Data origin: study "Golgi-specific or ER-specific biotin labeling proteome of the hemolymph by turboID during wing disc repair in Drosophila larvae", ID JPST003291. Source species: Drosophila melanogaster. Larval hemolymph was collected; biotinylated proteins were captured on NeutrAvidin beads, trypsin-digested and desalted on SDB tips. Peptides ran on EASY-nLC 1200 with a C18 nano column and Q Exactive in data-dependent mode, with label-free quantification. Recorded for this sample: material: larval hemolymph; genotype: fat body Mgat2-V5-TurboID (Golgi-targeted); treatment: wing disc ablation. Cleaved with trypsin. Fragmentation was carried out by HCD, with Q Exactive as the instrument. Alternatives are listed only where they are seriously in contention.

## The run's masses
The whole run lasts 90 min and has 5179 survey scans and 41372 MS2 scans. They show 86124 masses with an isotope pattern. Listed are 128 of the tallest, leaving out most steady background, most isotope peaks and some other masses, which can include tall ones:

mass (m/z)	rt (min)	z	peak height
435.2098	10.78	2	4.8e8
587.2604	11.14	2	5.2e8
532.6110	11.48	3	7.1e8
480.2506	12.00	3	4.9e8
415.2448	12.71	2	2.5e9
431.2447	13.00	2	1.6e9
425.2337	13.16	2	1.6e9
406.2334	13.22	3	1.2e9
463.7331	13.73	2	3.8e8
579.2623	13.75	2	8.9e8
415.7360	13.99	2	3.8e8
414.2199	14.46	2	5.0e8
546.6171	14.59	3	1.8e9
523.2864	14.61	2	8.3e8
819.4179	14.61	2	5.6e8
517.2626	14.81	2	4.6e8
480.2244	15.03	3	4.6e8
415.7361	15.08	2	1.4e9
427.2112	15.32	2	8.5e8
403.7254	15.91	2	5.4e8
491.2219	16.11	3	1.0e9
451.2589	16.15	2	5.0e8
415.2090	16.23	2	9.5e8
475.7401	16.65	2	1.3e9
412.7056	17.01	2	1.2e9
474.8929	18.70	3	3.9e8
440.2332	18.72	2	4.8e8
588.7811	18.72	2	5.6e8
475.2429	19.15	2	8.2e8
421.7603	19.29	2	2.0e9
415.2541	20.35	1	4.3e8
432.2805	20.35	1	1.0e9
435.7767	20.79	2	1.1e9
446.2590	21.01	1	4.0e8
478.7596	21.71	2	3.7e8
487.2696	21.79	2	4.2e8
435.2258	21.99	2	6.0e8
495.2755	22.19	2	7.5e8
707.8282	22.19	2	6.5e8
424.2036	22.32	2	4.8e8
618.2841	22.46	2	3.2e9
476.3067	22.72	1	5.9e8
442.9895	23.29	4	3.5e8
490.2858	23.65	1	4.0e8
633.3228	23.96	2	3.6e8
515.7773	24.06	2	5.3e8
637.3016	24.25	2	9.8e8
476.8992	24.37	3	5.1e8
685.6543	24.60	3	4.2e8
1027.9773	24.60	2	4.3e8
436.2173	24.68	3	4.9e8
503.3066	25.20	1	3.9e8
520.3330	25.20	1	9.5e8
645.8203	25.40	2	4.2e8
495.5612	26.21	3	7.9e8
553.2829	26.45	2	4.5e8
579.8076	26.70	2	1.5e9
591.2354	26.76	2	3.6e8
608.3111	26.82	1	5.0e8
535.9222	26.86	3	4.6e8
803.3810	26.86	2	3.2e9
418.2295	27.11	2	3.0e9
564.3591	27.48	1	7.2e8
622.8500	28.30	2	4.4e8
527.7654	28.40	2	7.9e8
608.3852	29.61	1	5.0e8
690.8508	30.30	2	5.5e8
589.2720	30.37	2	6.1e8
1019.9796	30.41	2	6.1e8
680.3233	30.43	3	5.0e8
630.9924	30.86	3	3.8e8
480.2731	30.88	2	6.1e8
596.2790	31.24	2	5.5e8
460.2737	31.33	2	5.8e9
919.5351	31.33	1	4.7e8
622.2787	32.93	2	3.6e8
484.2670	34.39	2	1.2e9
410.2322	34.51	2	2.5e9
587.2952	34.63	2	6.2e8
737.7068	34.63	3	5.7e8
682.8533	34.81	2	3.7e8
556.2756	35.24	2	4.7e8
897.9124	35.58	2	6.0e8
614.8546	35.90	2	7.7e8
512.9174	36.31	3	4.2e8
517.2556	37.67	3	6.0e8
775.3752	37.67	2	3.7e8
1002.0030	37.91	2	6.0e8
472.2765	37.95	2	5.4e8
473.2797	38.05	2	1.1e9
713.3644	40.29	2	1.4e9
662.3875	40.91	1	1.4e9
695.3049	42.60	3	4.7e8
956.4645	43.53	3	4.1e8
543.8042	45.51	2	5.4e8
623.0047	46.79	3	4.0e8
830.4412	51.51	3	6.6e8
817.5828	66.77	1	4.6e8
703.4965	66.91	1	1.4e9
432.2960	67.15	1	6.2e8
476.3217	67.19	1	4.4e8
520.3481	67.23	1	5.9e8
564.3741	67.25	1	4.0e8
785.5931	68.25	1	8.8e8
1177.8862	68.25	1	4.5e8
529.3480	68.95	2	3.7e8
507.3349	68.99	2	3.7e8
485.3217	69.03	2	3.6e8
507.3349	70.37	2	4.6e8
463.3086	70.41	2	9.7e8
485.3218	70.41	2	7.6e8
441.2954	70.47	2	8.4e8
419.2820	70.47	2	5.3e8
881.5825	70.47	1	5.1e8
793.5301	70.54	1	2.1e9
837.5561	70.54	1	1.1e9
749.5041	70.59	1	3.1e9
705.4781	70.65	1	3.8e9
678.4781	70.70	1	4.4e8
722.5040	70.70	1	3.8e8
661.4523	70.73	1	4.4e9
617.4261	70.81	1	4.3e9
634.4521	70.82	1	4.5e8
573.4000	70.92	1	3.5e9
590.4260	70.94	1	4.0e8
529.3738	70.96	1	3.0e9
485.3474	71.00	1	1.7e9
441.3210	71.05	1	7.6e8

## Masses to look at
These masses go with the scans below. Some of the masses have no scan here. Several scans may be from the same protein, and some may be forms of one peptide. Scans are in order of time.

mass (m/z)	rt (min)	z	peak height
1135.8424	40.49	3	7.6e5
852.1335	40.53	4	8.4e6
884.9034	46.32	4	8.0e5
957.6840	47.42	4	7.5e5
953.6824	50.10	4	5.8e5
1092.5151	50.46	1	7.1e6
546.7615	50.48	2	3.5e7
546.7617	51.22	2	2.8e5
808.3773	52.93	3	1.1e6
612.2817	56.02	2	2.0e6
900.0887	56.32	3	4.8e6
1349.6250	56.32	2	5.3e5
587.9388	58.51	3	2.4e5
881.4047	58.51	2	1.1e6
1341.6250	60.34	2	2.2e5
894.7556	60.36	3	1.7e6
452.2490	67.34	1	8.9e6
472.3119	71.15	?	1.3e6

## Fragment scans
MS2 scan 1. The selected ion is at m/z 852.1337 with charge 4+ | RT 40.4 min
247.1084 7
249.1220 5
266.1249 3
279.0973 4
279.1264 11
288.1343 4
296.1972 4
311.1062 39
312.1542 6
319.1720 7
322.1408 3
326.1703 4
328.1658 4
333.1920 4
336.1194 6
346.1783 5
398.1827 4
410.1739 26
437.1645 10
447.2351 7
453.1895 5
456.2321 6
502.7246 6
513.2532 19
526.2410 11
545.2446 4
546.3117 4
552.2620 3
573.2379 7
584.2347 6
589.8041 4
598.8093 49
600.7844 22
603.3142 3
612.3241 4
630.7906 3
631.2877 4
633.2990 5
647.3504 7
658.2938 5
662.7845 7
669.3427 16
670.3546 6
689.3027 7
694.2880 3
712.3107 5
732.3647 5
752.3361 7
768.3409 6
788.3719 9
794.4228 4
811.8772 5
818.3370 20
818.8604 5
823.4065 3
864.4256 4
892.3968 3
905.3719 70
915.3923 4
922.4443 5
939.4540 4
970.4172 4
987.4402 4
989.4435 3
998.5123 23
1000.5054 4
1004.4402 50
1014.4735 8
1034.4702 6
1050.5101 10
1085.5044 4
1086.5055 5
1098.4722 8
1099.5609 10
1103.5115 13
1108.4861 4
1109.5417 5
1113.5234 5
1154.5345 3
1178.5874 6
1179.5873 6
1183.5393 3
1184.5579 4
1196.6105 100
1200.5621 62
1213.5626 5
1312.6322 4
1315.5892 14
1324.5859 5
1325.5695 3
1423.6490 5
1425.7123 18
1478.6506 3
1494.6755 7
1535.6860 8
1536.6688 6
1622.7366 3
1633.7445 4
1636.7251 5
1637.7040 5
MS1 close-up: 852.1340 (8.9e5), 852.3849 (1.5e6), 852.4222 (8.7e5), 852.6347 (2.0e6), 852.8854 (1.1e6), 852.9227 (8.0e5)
What each peak is: 319.1720 is y3 +GSR, 456.2321 is y4 +H, 513.2532 is y5 +G, 612.3241 is y6 +V, 669.3427 is y7 +G, 818.3370 is y8 +C[+45.9877], 905.3719 is y9 +S, 453.1895 is y9^2, 1004.4402 is y10 +V, 502.7246 is y10^2, 1103.5115 is y11 +V, 552.2620 is y11^2, 1200.5621 is y12 +P, 600.7844 is y12^2, 1315.5892 is y13 +D, 658.2938 is y13^2, 1478.6506 is y14 +Y, 1535.6860 is y15 +G, 768.3409 is y15^2, 1636.7251 is y16 +T, 818.8604 is y16^2, 892.3968 is y17^2 +F, 1154.5345 is y22^2, 311.1062 is b2 +YM[+15.9949], 410.1739 is b3 +V, 573.2379 is b4 +Y, 970.4172 is b7 +PYH, 1098.4722 is b8 +Q, 662.7845 is b10^2 +PE, 1423.6490 is b11 +V, 1494.6755 is b12 +A, 1622.7366 is b13 +Q, 811.8772 is b13^2, 326.1703 is y7-H2O^2, 1085.5044 is y11-H2O, 1183.5393 is y12-NH3, 247.1084 is b2-CH4SO, 346.1783 is b3-CH4SO, 1034.4702 is b8-CH4SO, 545.2446 is a4, 249.1220 is FT internal, 266.1249 is HQ internal, 279.0973 is YD internal, 296.1972 is PVV internal, 312.1542 is DPV internal, 322.1408 is TGY internal, 336.1194 is GYD internal, 398.1827 is PYH internal, 437.1645 is TGYD internal, 526.2410 is PYHQ internal, 752.3361 is PYHQPE internal, 1086.5055 is y11-H2O isotope
Peptide call: YM[+15.9949]VYPYHQPEVAQFTGYDPVVSC[+45.9877]GVGHGSR (0.90)

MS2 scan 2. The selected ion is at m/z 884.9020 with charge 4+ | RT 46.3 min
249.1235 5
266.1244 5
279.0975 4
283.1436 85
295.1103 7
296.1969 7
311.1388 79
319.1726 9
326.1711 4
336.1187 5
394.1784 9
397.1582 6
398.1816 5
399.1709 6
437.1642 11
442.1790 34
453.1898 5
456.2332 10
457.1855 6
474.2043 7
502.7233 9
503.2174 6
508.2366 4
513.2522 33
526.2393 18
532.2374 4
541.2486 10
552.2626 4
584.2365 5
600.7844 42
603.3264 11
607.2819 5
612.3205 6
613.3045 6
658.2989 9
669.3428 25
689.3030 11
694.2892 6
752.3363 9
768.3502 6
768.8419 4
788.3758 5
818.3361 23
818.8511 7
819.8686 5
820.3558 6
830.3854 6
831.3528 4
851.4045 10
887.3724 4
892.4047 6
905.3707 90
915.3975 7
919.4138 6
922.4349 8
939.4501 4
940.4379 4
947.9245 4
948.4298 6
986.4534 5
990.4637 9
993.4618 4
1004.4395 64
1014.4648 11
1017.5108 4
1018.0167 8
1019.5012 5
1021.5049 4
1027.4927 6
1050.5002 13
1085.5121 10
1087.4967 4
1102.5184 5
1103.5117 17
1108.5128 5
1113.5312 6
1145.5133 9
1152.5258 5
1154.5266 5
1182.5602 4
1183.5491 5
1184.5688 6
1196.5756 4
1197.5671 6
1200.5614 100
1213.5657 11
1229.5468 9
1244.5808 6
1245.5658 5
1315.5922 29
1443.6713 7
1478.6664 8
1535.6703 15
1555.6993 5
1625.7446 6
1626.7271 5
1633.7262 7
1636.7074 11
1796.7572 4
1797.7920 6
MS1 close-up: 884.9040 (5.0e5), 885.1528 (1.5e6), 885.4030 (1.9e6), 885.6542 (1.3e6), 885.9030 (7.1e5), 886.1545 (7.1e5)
Against scan 1, the neutral mass is about 131.07 Da heavier. Recurring here: scan 1's y12, y12^2, y13, y13^2, y15, y16, y17^2 and y22^2. Moved by the same mass: that scan's b2 to 442.1790 (b3 here), b3 to 541.2486 (b4 here), b8 to 1229.5468 (b9 here), b12 to 1625.7446 (b13 here).
What each peak is: 319.1726 is y3 +GSR, 456.2332 is y4 +H, 513.2522 is y5 +G, 612.3205 is y6 +V, 669.3428 is y7 +G, 818.3361 is y8 +C[+45.9877], 905.3707 is y9 +S, 453.1898 is y9^2, 1004.4395 is y10 +V, 502.7233 is y10^2, 1103.5117 is y11 +V, 552.2626 is y11^2, 1200.5614 is y12 +P, 600.7844 is y12^2, 1315.5922 is y13 +D, 658.2989 is y13^2, 1535.6703 is y15 +GY, 1636.7074 is y16 +T, 892.4047 is y17^2 +F, 1154.5266 is y22^2, 311.1388 is b2 +FY, 442.1790 is b3 +M, 541.2486 is b4 +V, 1229.5468 is b9, 1625.7446 is b13, 326.1711 is y7-H2O^2, 1182.5602 is y12-H2O, 1145.5133 is y22-H2O^2, 283.1436 is a2, 249.1235 is FT internal, 266.1244 is HQ internal, 279.0975 is YD internal, 295.1103 is YM internal, 296.1969 is PVV internal, 336.1187 is GYD internal, 394.1784 is YMV internal, 398.1816 is PYH internal, 437.1642 is TGYD internal, 526.2393 is PYHQ internal, 752.3363 is PYHQPE internal
Peptide call: FYMVYPYHQPEVAQFTGYDPVVSC[+45.9877]GVGHGSR (0.90)

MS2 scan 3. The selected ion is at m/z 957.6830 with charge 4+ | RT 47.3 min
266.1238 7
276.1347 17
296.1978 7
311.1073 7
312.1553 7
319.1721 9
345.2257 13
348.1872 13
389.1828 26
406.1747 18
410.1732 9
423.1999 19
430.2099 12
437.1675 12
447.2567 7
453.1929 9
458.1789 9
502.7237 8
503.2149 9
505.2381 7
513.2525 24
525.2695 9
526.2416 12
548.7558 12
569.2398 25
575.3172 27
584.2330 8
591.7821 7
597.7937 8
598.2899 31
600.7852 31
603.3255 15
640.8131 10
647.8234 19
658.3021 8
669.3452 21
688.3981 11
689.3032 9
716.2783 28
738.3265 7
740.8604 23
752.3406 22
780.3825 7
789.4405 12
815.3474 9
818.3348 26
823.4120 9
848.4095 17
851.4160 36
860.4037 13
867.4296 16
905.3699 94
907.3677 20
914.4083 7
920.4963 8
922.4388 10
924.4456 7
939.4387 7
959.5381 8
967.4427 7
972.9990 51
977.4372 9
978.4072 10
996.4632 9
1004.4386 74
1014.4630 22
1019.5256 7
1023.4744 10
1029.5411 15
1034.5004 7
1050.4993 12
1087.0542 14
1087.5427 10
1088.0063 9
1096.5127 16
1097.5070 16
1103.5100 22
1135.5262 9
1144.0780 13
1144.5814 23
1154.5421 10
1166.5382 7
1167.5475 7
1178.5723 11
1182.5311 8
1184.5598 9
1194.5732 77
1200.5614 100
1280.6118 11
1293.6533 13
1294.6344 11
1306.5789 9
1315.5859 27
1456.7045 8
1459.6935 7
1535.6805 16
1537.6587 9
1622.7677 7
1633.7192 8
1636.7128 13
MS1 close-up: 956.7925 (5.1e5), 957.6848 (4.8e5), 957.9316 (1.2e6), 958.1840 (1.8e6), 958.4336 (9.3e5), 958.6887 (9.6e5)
Compared with scan 1, the neutral mass is about 422.20 Da heavier. Recurring here: that scan's y11, y12, y12^2, y13, y13^2, y15, y16 and y22^2.
What each peak is: 319.1721 is y3 +GSR, 513.2525 is y5 +GH, 669.3452 is y7 +GV, 818.3348 is y8 +C[+45.9877], 905.3699 is y9 +S, 453.1929 is y9^2, 1004.4386 is y10 +V, 502.7237 is y10^2, 1103.5100 is y11 +V, 1200.5614 is y12 +P, 600.7852 is y12^2, 1315.5859 is y13 +D, 658.3021 is y13^2, 1535.6805 is y15 +GY, 1636.7128 is y16 +T, 1154.5421 is y22^2, 276.1347 is b2 +QF, 423.1999 is b3 +F, 1096.5127 is b17^2, 591.7821 is y12-H2O^2, 406.1747 is b3-NH3, 569.2398 is b4-NH3, 716.2783 is b5-NH3, 815.3474 is b6-NH3, 978.4072 is b7-NH3, 914.4083 is b14-H2O^2, 1014.4630 is b16-NH3^2, 1166.5382 is b19-H2O^2, 266.1238 is HQ internal, 296.1978 is PVV internal, 311.1073 is YM[+15.9949] internal, 312.1553 is DPV internal, 410.1732 is YM[+15.9949]V internal, 437.1675 is TGYD internal, 525.2695 is PEVAQ internal, 526.2416 is PYHQ internal, 752.3406 is PYHQPE internal
Peptide call: QFFYM[+15.9949]VYPYHQPEVAQFTGYDPVVSC[+45.9877]GVGHGSR (0.90)

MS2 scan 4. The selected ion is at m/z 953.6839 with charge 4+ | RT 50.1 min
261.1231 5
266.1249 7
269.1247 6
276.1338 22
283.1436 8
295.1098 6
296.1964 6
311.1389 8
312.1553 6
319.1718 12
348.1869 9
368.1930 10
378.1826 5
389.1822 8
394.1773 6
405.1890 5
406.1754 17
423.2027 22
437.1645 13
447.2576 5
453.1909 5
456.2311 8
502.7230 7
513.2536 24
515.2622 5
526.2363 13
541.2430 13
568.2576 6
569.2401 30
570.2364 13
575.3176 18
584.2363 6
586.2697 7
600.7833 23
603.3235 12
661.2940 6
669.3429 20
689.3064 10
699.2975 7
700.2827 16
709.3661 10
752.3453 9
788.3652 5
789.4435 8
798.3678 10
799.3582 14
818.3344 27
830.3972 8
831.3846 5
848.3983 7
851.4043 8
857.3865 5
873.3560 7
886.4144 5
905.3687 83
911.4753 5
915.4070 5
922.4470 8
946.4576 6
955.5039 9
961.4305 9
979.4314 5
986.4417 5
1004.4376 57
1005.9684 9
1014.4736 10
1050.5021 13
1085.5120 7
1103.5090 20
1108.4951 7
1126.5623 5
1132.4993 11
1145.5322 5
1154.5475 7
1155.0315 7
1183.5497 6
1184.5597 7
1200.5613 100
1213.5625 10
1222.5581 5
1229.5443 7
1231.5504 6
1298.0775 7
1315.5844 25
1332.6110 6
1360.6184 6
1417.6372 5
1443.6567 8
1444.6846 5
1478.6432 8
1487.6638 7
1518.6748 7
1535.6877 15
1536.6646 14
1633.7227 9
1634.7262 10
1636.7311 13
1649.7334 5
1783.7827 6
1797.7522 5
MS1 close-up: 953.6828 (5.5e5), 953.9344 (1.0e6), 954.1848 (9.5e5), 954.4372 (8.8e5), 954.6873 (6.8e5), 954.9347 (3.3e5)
Compared with scan 3, the neutral mass is about 16.00 Da lighter. The peaks in common include scan 3's y10, y10^2, y11, y12, y12^2, y13, y15 and y16.
What each peak is: 319.1718 is y3 +GSR, 456.2311 is y4 +H, 513.2536 is y5 +G, 669.3429 is y7 +GV, 818.3344 is y8 +C[+45.9877], 905.3687 is y9 +S, 453.1909 is y9^2, 1004.4376 is y10 +V, 502.7230 is y10^2, 1103.5090 is y11 +V, 1200.5613 is y12 +P, 600.7833 is y12^2, 1315.5844 is y13 +D, 1478.6432 is y14 +Y, 1535.6877 is y15 +G, 1636.7311 is y16 +T, 1783.7827 is y17 +F, 276.1338 is b2 +QF, 423.2027 is b3 +F, 586.2697 is b4 +Y, 979.4314 is b7 +MVY, 1145.5322 is y22-H2O^2, 405.1890 is b3-H2O, 406.1754 is b3-NH3, 568.2576 is b4-H2O, 569.2401 is b4-NH3, 699.2975 is b5-H2O, 700.2827 is b5-NH3, 798.3678 is b6-H2O, 961.4305 is b7-H2O, 1005.9684 is b16-H2O^2, 1298.0775 is b21-NH3^2, 261.1231 is YP internal, 266.1249 is HQ internal, 283.1436 is FY-CO internal, 295.1098 is YM internal, 296.1964 is PVV internal, 311.1389 is FY internal, 312.1553 is DPV internal, 394.1773 is YMV internal, 437.1645 is TGYD internal, 526.2363 is PYHQ internal, 541.2430 is FYMV internal
Peptide call: QFFYMVYPYHQPEVAQFTGYDPVVSC[+45.9877]GVGHGSR (0.90)

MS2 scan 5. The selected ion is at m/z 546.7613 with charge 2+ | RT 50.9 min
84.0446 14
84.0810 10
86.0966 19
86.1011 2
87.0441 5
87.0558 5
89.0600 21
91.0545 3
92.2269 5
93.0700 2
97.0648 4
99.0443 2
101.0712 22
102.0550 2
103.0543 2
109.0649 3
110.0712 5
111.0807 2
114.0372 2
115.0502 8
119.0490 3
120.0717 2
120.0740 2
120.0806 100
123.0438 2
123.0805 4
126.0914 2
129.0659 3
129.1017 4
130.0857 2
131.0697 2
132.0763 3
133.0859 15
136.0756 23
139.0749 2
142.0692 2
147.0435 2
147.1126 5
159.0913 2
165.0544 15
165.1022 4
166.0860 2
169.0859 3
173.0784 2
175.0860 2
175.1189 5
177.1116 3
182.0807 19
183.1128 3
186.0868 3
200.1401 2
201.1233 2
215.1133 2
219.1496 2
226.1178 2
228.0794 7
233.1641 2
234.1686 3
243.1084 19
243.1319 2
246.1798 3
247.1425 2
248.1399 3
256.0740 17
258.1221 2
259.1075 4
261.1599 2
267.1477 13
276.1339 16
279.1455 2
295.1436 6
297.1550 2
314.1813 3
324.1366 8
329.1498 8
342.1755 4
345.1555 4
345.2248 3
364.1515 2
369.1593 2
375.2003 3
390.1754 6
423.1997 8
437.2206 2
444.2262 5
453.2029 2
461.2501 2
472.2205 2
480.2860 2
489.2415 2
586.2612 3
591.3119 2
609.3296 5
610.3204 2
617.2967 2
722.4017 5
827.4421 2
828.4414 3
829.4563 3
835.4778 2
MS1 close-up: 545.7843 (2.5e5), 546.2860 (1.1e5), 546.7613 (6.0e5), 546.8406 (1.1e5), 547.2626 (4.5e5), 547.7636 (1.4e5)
What each peak is: 182.0807 is y1 +Y, 329.1498 is y2 +F, 115.0502 is b2 +GG, 243.1084 is b3 +Q, 342.1755 is b4 +V, 489.2415 is b5 +F, 617.2967 is b6 +Q, 586.2612 is y4-H2O, 472.2205 is b5-NH3, 87.0558 is a2, 215.1133 is a3, 314.1813 is a4, 461.2501 is a5, 375.2003 is QVF internal, 423.1997 is FQF internal, 84.0446 is immonium Q-NH3, 101.0712 is immonium Q, 120.0806 is immonium F, 136.0756 is immonium Y
Peptide call: GGQVFQFFY (0.85)

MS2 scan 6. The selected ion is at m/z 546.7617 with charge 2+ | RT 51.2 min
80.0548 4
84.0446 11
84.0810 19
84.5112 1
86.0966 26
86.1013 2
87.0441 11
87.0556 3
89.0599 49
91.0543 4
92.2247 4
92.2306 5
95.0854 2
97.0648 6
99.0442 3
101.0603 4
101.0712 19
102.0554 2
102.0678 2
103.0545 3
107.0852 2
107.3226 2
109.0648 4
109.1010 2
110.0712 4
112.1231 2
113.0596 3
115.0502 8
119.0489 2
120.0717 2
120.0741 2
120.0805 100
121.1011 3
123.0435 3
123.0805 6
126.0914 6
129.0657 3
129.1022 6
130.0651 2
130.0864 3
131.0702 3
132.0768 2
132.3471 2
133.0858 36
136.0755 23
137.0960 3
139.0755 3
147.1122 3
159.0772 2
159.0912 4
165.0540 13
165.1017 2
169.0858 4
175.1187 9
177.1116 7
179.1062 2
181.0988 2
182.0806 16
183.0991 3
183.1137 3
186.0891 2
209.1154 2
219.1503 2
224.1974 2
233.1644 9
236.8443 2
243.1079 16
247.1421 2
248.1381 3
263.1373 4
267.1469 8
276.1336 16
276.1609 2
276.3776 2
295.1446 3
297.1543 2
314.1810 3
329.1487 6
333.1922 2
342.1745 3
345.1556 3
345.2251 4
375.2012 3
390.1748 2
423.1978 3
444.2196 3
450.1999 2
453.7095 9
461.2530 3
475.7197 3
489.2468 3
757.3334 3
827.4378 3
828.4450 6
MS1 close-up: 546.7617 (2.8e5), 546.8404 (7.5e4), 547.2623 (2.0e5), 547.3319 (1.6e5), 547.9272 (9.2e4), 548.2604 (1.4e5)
The same precursor as scan 5 and at about the same time. Shared peaks include that scan's b2, b3, b4, b5, y1 and y2.
What each peak is: 182.0806 is y1 +Y, 329.1487 is y2 +F, 115.0502 is b2 +GG, 243.1079 is b3 +Q, 342.1745 is b4 +V, 489.2468 is b5 +F, 87.0556 is a2, 314.1810 is a4, 461.2530 is a5, 375.2012 is QVF internal, 84.0446 is immonium Q-NH3, 101.0712 is immonium Q, 120.0805 is immonium F, 136.0755 is immonium Y
Peptide call: GGQVFQFFY (0.70)

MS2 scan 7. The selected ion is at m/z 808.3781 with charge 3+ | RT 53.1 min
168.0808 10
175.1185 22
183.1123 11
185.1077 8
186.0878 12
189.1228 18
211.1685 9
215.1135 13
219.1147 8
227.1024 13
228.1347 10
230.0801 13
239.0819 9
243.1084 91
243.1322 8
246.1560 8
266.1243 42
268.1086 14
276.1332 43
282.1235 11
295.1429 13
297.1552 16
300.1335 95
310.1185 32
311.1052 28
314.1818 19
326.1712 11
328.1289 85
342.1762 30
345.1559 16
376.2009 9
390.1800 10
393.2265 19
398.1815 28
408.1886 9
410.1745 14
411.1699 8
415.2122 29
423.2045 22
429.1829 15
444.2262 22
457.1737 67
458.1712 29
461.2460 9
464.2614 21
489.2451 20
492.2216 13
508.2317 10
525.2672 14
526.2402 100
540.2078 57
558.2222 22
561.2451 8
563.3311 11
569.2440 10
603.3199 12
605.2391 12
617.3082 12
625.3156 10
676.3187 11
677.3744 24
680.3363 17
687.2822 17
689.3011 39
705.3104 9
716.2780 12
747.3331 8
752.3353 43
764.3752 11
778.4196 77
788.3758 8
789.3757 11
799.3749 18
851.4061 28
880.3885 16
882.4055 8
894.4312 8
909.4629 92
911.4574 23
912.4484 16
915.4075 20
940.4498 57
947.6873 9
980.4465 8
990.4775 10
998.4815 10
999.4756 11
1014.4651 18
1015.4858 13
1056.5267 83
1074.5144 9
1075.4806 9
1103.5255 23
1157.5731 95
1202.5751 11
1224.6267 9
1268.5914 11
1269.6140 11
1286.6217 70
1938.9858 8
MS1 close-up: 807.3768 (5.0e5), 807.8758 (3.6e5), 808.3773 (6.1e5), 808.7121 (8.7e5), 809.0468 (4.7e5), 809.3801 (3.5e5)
Against scan 5, this peptide measures about 1330.60 Da heavier. Shared peaks include scan 5's b3, b4, b5 and b6.
What each peak is: 189.1228 is y2 +VA, 415.2122 is y4 +PE, 680.3363 is y6 +HQ, 940.4498 is y8 +PY, 1103.5255 is y9 +Y, 1202.5751 is y10 +V, 243.1084 is b3 +GGQ, 342.1762 is b4 +V, 489.2451 is b5 +F, 617.3082 is b6 +Q, 764.3752 is b7 +F, 911.4574 is b8 +F, 1074.5144 is b9 +Y, 525.2672 is y5-H2O, 747.3331 is b7-NH3, 894.4312 is b8-NH3, 215.1135 is a3, 314.1818 is a4
Peptide call: GGQVFQFFYM(ox)VYPYHQPEVA (0.99)

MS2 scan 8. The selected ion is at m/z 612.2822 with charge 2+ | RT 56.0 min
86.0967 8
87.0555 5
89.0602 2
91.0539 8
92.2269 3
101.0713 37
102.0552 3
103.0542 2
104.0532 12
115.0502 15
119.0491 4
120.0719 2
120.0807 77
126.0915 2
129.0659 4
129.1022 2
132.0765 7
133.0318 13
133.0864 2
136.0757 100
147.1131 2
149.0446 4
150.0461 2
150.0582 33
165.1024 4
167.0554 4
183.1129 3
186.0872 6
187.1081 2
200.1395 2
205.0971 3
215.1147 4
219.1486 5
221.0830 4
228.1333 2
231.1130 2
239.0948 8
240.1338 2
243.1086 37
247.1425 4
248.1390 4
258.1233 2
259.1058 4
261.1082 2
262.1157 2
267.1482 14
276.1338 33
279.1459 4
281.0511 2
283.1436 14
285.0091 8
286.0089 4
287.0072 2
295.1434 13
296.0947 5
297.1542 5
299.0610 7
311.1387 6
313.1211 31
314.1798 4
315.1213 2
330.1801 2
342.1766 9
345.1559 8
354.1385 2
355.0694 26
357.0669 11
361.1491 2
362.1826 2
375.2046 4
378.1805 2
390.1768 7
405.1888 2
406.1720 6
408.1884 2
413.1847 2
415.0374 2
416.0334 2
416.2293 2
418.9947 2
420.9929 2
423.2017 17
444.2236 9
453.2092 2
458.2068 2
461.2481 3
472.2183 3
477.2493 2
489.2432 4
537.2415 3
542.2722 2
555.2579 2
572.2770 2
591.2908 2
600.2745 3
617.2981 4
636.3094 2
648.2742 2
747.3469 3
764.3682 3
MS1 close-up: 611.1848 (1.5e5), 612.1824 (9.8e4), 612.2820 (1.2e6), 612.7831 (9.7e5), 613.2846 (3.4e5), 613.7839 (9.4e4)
Relative to scan 5, the neutral mass is about 131.04 Da heavier. Recurring here: that scan's b2, b3, b4, b5 and b6. Shifted by that mass: scan 5's y1 to 313.1211 (y2 here).
What each peak is: 150.0582 is y1 +M, 313.1211 is y2 +Y, 115.0502 is b2 +GG, 243.1086 is b3 +Q, 342.1766 is b4 +V, 489.2432 is b5 +F, 617.2981 is b6 +Q, 764.3682 is b7 +F, 472.2183 is b5-NH3, 600.2745 is b6-NH3, 747.3469 is b7-NH3, 87.0555 is a2, 215.1147 is a3, 314.1798 is a4, 461.2481 is a5, 186.0872 is GQ internal, 200.1395 is QV-CO internal, 219.1486 is VF-CO internal, 228.1333 is QV internal, 247.1425 is VF internal, 248.1390 is FQ-CO internal, 267.1482 is FF-CO internal, 276.1338 is FQ internal, 283.1436 is FY-CO internal, 295.1434 is FF internal, 311.1387 is FY internal, 375.2046 is QVF internal, 423.2017 is FQF internal, 458.2068 is FFY internal, 101.0713 is immonium Q, 104.0532 is immonium M, 120.0807 is immonium F, 136.0757 is immonium Y
Peptide call: GGQVFQFFYM (0.99)

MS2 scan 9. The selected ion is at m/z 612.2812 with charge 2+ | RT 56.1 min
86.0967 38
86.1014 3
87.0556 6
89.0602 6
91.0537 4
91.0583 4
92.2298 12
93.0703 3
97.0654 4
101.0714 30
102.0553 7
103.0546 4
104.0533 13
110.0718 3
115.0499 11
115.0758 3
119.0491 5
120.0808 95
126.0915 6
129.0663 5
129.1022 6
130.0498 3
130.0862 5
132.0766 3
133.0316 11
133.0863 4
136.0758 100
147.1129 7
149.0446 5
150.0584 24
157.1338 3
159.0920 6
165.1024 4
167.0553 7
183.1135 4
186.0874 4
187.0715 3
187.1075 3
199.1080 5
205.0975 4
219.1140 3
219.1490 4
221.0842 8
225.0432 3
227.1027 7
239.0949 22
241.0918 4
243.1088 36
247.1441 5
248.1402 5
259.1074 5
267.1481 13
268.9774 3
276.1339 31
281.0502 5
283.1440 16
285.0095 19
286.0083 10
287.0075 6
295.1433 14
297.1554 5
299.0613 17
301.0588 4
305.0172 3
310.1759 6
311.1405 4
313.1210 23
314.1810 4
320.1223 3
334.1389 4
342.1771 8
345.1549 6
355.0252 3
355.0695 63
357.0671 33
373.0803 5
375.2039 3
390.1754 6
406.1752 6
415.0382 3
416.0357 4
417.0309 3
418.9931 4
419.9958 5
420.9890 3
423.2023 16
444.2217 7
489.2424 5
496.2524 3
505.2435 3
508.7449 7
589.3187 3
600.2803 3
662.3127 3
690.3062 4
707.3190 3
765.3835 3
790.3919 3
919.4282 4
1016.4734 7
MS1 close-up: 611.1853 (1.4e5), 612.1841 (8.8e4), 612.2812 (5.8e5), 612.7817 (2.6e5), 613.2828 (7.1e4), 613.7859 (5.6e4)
The same precursor as scan 8 and at about the same time. The peaks in common include scan 8's b2, b3, b4, b5, y1 and y2.
What each peak is: 150.0584 is y1 +M, 313.1210 is y2 +Y, 115.0499 is b2 +GG, 243.1088 is b3 +Q, 342.1771 is b4 +V, 489.2424 is b5 +F, 600.2803 is b6-NH3, 87.0556 is a2, 314.1810 is a4, 375.2039 is QVF internal, 423.2023 is FQF internal, 101.0714 is immonium Q, 104.0533 is immonium M, 120.0808 is immonium F, 136.0758 is immonium Y
Peptide call: GGQVFQFFYM (0.60)

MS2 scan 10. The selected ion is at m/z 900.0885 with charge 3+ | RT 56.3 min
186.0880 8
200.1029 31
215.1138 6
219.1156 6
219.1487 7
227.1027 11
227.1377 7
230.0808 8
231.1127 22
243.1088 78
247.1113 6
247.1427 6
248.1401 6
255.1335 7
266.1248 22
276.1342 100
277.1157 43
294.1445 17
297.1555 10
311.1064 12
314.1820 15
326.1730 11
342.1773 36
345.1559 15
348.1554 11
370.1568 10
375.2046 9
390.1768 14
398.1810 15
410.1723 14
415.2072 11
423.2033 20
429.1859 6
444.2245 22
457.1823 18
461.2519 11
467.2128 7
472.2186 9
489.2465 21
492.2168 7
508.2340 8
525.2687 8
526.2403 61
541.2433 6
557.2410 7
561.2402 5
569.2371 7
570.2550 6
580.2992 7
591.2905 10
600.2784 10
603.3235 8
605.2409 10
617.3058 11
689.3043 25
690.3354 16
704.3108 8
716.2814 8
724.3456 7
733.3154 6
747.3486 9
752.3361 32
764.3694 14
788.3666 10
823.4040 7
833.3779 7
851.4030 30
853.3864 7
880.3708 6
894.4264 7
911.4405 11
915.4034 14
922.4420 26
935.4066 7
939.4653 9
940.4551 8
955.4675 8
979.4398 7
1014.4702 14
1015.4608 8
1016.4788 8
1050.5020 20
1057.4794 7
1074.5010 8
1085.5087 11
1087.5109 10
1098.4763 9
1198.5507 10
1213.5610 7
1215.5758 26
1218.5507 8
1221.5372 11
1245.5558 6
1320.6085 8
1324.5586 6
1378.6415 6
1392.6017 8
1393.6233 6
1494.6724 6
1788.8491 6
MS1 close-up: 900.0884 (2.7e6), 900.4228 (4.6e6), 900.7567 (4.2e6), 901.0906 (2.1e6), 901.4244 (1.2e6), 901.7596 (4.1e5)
Against scan 7, this peptide measures about 275.13 Da heavier. The peaks in common include that scan's b3, b4, b5, b6, b7, b8 and b9. Shifted by that mass: that scan's y4 to 690.3354 (y6 here), y6 to 955.4675 (y8 here), y8 to 1215.5758 (y10 here), y9 to 1378.6415 (y11 here).
What each peak is: 294.1445 is y2 +QF, 690.3354 is y6, 955.4675 is y8 +HQ, 1215.5758 is y10 +PY, 1378.6415 is y11 +Y, 243.1088 is b3 +GGQ, 342.1773 is b4 +V, 489.2465 is b5 +F, 617.3058 is b6 +Q, 764.3694 is b7 +F, 911.4405 is b8 +F, 1074.5010 is b9 +Y, 1221.5372 is b10 +M(ox), 1320.6085 is b11 +V, 276.1342 is y2-H2O, 277.1157 is y2-NH3, 348.1554 is y3-NH3, 1198.5507 is y10-NH3, 472.2186 is b5-NH3, 600.2784 is b6-NH3, 747.3486 is b7-NH3, 1057.4794 is b9-NH3, 215.1138 is a3, 314.1820 is a4, 461.2519 is a5, 326.1730 is PEV internal, 375.2046 is QVF internal, 398.1810 is PYH internal, 410.1723 is YM(ox)V internal, 423.2033 is FQF internal, 429.1859 is YHQ internal, 492.2168 is HQPE internal, 525.2687 is PEVAQ internal, 526.2403 is PYHQ internal, 557.2410 is FYM(ox)V internal, 605.2409 is FFYM(ox) internal, 752.3361 is PYHQPE internal
Peptide call: GGQVFQFFYM(ox)VYPYHQPEVAQF (0.99)

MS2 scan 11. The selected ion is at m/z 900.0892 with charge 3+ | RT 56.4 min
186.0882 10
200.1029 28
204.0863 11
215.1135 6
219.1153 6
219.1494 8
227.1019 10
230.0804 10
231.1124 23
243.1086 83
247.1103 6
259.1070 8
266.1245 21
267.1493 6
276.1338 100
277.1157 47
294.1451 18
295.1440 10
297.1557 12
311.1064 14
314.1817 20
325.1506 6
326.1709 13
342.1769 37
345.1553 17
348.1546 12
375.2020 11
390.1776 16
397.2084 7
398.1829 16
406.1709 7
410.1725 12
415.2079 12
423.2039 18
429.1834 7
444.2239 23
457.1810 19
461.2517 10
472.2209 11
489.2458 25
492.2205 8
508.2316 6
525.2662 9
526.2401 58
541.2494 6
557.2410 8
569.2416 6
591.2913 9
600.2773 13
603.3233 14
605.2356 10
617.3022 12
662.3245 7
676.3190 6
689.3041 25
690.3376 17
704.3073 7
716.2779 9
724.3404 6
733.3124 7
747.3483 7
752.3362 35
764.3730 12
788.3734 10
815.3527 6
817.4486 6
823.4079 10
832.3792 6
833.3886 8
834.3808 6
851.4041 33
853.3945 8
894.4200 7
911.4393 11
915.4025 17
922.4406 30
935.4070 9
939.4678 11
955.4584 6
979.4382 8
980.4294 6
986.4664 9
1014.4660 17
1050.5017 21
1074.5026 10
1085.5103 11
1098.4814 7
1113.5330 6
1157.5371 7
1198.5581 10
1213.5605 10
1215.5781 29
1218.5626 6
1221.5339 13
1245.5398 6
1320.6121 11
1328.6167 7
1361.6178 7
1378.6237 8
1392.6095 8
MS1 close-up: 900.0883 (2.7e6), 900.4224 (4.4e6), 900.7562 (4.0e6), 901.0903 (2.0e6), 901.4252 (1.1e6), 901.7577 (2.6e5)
The same precursor as scan 10 and at about the same time. The peaks in common include that scan's b8, b9, b10, b11, y2, y6, y8 and y10.
What each peak is: 294.1451 is y2 +QF, 690.3376 is y6, 955.4584 is y8 +HQ, 1215.5781 is y10 +PY, 243.1086 is b3 +GGQ, 342.1769 is b4 +V, 489.2458 is b5 +F, 617.3022 is b6 +Q, 764.3730 is b7 +F, 911.4393 is b8 +F, 1074.5026 is b9 +Y, 1221.5339 is b10 +M(ox), 1320.6121 is b11 +V, 276.1338 is y2-H2O, 277.1157 is y2-NH3, 348.1546 is y3-NH3, 1198.5581 is y10-NH3, 1361.6178 is y11-NH3, 325.1506 is b4-NH3, 472.2209 is b5-NH3, 600.2773 is b6-NH3, 747.3483 is b7-NH3, 1157.5371 is b10-CH4SO, 215.1135 is a3, 314.1817 is a4, 461.2517 is a5, 326.1709 is PEV internal, 375.2020 is QVF internal, 397.2084 is PEVA internal, 398.1829 is PYH internal, 410.1725 is YM(ox)V internal, 423.2039 is FQF internal, 492.2205 is HQPE internal, 525.2662 is PEVAQ internal, 526.2401 is PYHQ internal, 557.2410 is FYM(ox)V internal, 752.3362 is PYHQPE internal
Peptide call: GGQVFQFFYM(ox)VYPYHQPEVAQF (0.99)

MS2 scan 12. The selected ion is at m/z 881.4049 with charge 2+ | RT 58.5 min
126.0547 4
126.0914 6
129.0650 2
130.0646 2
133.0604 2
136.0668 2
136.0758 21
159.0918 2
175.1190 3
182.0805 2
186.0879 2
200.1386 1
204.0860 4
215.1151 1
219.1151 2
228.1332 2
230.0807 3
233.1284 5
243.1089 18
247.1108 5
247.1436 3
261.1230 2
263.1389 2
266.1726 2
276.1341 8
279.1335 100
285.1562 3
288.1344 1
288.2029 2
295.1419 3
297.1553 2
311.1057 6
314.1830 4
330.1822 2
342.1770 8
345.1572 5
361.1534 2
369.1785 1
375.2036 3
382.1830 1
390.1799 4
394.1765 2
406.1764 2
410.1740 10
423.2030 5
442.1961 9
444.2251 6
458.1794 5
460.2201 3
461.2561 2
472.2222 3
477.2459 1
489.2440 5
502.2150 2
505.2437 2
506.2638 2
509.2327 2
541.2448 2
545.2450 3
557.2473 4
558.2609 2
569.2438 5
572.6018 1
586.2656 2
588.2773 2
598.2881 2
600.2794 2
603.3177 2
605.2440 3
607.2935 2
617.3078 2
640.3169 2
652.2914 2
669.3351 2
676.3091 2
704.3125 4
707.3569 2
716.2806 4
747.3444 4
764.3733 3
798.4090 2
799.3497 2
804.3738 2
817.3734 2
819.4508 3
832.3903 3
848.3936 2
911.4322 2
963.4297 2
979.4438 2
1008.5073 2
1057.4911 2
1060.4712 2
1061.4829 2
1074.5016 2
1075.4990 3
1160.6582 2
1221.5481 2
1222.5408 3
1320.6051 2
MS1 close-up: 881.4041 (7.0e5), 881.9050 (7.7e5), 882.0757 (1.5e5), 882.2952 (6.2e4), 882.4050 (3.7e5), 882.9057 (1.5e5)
Relative to scan 7, the neutral mass is about 661.32 Da lighter. Shared peaks include scan 7's b3, b4, b5, b6, b7 and b9. Shifted by that mass: that scan's y8 to 279.1335 (y2 here).
What each peak is: 182.0805 is y1 +Y, 279.1335 is y2 +P, 442.1961 is y3 +Y, 243.1089 is b3 +GGQ, 342.1770 is b4 +V, 489.2440 is b5 +F, 617.3078 is b6 +Q, 764.3733 is b7 +F, 911.4322 is b8 +F, 1074.5016 is b9 +Y, 1221.5481 is b10 +M(ox), 1320.6051 is b11 +V, 261.1230 is y2-H2O, 472.2222 is b5-NH3, 600.2794 is b6-NH3, 747.3444 is b7-NH3, 215.1151 is a3, 314.1830 is a4, 186.0879 is GQ internal, 200.1386 is QV-CO internal, 219.1151 is M(ox)V-CO internal, 228.1332 is QV internal, 247.1108 is M(ox)V internal, 247.1436 is VF internal, 263.1389 is VY internal, 276.1341 is FQ internal, 285.1562 is GQV internal, 295.1419 is FF internal, 311.1057 is YM(ox) internal, 375.2036 is QVF internal, 410.1740 is YM(ox)V internal, 423.2030 is FQF internal, 586.2656 is QFFY internal, 605.2440 is FFYM(ox) internal, 136.0758 is immonium Y
Peptide call: GGQVFQFFYM(ox)VYPY (0.99)

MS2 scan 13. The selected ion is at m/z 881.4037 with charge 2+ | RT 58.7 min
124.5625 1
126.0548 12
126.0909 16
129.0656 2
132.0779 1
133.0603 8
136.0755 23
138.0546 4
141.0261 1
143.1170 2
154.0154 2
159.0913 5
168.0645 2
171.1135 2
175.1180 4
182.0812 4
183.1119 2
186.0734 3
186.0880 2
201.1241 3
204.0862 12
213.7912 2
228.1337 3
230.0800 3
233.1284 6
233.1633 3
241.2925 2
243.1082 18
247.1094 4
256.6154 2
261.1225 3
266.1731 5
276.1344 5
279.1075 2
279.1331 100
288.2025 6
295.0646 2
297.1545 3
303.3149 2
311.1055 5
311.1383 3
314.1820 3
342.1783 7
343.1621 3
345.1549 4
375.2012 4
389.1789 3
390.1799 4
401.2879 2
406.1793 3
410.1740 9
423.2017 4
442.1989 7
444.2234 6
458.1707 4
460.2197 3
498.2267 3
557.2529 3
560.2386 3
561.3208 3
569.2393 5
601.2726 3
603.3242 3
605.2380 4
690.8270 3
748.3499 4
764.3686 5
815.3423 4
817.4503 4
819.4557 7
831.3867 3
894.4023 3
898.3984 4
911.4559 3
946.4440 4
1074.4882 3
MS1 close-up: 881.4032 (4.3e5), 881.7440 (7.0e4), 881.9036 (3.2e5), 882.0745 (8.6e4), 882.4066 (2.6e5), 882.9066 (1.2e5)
The same precursor as scan 12 and at about the same time. Recurring here: scan 12's b3, b4, b7, b9, y1, y2 and y3.
What each peak is: 182.0812 is y1 +Y, 279.1331 is y2 +P, 442.1989 is y3 +Y, 243.1082 is b3 +GGQ, 342.1783 is b4 +V, 764.3686 is b7 +FQF, 911.4559 is b8 +F, 1074.4882 is b9 +Y, 261.1225 is y2-H2O, 894.4023 is b8-NH3, 314.1820 is a4, 186.0880 is GQ internal, 228.1337 is QV internal, 247.1094 is M(ox)V internal, 276.1344 is FQ internal, 311.1055 is YM(ox) internal, 311.1383 is FY internal, 375.2012 is QVF internal, 410.1740 is YM(ox)V internal, 423.2017 is FQF internal, 458.1707 is FYM(ox) internal, 605.2380 is FFYM(ox) internal, 136.0755 is immonium Y
Peptide call: GGQVFQFFYM(ox)VYPY (0.99)

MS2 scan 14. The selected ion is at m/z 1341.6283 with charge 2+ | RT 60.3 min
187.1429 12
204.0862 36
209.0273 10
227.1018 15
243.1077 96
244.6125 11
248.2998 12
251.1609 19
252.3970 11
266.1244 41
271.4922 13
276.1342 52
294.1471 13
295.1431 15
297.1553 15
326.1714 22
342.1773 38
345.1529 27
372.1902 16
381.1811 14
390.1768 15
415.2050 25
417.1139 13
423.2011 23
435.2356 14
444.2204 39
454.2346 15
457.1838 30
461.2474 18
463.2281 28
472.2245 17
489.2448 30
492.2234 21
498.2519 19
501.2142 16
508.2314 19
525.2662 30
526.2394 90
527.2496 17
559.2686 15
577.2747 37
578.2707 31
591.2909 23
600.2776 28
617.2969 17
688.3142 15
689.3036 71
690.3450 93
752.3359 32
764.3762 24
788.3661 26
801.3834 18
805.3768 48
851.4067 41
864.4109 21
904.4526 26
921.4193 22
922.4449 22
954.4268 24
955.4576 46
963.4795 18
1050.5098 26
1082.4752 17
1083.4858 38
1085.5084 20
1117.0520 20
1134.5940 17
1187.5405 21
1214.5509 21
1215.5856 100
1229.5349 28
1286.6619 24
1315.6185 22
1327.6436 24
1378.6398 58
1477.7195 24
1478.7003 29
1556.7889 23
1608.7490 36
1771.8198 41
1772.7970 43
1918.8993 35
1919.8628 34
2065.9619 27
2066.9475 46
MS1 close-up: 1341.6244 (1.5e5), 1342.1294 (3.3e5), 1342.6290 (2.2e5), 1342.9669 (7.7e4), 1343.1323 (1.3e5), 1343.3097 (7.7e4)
Compared with scan 10, the neutral mass is about 16.00 Da lighter. The peaks in common include scan 10's b5, b6, b7, y2, y6, y8, y10 and y11.
What each peak is: 294.1471 is y2 +QF, 690.3450 is y6, 955.4576 is y8 +HQ, 1215.5856 is y10 +PY, 1378.6398 is y11 +Y, 1477.7195 is y12 +V, 1608.7490 is y13 +M, 1771.8198 is y14 +Y, 1918.8993 is y15 +F, 2065.9619 is y16 +F, 243.1077 is b3 +GGQ, 342.1773 is b4 +V, 489.2448 is b5 +F, 617.2969 is b6 +Q, 764.3762 is b7 +F, 276.1342 is y2-H2O, 801.3834 is y7-NH3, 472.2245 is b5-NH3, 600.2776 is b6-NH3, 1187.5405 is b10-H2O, 461.2474 is a5, 326.1714 is PEV internal, 423.2011 is FQF internal, 492.2234 is HQPE internal, 525.2662 is PEVAQ internal, 526.2394 is PYHQ internal, 752.3359 is PYHQPE internal
Peptide call: GGQVFQFFYMVYPYHQPEVAQF (0.99)

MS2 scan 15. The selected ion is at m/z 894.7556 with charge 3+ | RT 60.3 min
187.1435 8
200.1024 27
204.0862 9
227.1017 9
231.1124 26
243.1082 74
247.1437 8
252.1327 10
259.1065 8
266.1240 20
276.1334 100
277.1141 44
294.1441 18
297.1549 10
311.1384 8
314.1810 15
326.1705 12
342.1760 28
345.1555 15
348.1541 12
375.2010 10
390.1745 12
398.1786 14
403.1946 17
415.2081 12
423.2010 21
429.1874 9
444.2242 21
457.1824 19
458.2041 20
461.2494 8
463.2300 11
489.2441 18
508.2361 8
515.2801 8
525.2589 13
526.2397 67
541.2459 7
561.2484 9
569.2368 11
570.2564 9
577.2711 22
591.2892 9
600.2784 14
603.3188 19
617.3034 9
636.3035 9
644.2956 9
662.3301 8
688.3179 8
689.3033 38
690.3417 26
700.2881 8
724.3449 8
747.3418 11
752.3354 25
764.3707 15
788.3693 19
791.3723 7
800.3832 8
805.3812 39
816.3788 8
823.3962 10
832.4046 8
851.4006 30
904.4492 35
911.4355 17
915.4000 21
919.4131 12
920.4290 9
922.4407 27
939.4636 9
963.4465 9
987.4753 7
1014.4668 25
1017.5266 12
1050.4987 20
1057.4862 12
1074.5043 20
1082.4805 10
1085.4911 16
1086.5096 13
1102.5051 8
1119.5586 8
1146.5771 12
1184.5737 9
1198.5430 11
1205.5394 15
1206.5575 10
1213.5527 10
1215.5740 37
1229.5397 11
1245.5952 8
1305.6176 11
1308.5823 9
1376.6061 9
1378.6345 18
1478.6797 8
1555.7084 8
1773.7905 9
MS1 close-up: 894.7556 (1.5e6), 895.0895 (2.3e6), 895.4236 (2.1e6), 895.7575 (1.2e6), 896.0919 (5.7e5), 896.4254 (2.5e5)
Same neutral mass as scan 14, at another charge and at about the same time. Shared peaks include that scan's b4, b5, b6, b7, y2, y6, y10 and y11.
What each peak is: 294.1441 is y2 +QF, 690.3417 is y6, 1215.5740 is y10, 1378.6345 is y11 +Y, 243.1082 is b3 +GGQ, 342.1760 is b4 +V, 489.2441 is b5 +F, 617.3034 is b6 +Q, 764.3707 is b7 +F, 911.4355 is b8 +F, 1074.5043 is b9 +Y, 1205.5394 is b10 +M, 276.1334 is y2-H2O, 277.1141 is y2-NH3, 348.1541 is y3-NH3, 1198.5430 is y10-NH3, 600.2784 is b6-NH3, 747.3418 is b7-NH3, 314.1810 is a4, 461.2494 is a5, 326.1705 is PEV internal, 375.2010 is QVF internal, 398.1786 is PYH internal, 423.2010 is FQF internal, 429.1874 is YHQ internal, 458.2041 is FFY internal, 526.2397 is PYHQ internal, 541.2459 is FYMV internal, 752.3354 is PYHQPE internal
Peptide call: GGQVFQFFYMVYPYHQPEVAQF (0.99)

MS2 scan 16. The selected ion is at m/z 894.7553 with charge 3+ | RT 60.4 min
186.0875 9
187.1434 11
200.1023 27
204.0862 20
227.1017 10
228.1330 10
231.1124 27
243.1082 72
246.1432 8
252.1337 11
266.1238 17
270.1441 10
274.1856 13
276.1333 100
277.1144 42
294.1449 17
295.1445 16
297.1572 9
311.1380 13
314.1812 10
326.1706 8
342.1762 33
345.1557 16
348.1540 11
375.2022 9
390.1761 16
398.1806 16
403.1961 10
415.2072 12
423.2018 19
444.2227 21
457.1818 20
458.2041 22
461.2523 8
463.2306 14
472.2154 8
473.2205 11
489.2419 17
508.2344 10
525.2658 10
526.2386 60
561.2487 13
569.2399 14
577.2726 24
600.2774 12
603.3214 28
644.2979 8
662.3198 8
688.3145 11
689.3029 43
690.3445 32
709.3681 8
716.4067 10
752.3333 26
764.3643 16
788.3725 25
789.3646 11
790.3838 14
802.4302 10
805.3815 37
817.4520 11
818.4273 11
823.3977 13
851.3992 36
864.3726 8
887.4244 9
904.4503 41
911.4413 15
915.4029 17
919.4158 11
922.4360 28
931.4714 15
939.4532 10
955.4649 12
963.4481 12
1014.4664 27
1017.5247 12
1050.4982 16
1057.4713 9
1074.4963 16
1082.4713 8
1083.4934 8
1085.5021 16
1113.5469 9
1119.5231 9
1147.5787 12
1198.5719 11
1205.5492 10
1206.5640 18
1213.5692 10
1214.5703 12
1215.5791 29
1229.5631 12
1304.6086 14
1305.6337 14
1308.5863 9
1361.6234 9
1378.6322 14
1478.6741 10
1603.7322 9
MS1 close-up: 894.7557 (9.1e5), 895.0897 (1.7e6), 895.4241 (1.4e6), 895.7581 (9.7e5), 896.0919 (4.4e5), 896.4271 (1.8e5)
Same precursor as scan 15 and at about the same time. Shared peaks include scan 15's b7, b8, b9, b10, y2, y6, y10 and y11.
What each peak is: 294.1449 is y2 +QF, 690.3445 is y6, 955.4649 is y8 +HQ, 1215.5791 is y10 +PY, 1378.6322 is y11 +Y, 243.1082 is b3 +GGQ, 342.1762 is b4 +V, 489.2419 is b5 +F, 764.3643 is b7 +QF, 911.4413 is b8 +F, 1074.4963 is b9 +Y, 1205.5492 is b10 +M, 1304.6086 is b11 +V, 276.1333 is y2-H2O, 277.1144 is y2-NH3, 348.1540 is y3-NH3, 1361.6234 is y11-NH3, 472.2154 is b5-NH3, 600.2774 is b6-NH3, 1057.4713 is b9-NH3, 314.1812 is a4, 461.2523 is a5, 326.1706 is PEV internal, 375.2022 is QVF internal, 398.1806 is PYH internal, 423.2018 is FQF internal, 458.2041 is FFY internal, 525.2658 is PEVAQ internal, 526.2386 is PYHQ internal, 752.3333 is PYHQPE internal
Peptide call: GGQVFQFFYMVYPYHQPEVAQF (0.99)

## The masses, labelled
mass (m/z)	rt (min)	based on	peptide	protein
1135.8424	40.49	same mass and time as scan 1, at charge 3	YM[+15.9949]VYPYHQPEVAQFTGYDPVVSC[+45.9877]GVGHGSR	Lsp2
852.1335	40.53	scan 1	YM[+15.9949]VYPYHQPEVAQFTGYDPVVSC[+45.9877]GVGHGSR	Lsp2
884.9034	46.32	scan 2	FYMVYPYHQPEVAQFTGYDPVVSC[+45.9877]GVGHGSR	Lsp2
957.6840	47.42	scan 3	QFFYM[+15.9949]VYPYHQPEVAQFTGYDPVVSC[+45.9877]GVGHGSR	Lsp2
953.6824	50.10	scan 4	QFFYMVYPYHQPEVAQFTGYDPVVSC[+45.9877]GVGHGSR	Lsp2
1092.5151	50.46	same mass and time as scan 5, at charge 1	GGQVFQFFY	Lsp2
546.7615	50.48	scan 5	GGQVFQFFY	Lsp2
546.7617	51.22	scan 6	GGQVFQFFY (uncertain)	Lsp2, if the peptide is right
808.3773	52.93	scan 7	GGQVFQFFYM(ox)VYPYHQPEVA	Lsp2
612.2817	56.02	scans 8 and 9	GGQVFQFFYM	Lsp2
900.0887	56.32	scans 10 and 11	GGQVFQFFYM(ox)VYPYHQPEVAQF	Lsp2
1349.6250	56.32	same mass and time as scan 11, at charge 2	GGQVFQFFYM(ox)VYPYHQPEVAQF	Lsp2
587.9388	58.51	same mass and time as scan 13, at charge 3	GGQVFQFFYM(ox)VYPY	Lsp2
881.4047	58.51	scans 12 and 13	GGQVFQFFYM(ox)VYPY	Lsp2
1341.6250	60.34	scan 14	GGQVFQFFYMVYPYHQPEVAQF	Lsp2
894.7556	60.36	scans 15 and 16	GGQVFQFFYMVYPYHQPEVAQF	Lsp2
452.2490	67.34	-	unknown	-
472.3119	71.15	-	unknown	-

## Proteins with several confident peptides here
- Scans 1, 2, 3, 4, 5, 7, 8, 10, 11, 12, 13, 14, 15 and 16: 8 peptides of Larval serum protein 2 (Lsp2, Q24388). These scans cover residues 621-658 of its 701 residues. Scans 6 and 9 may belong here too.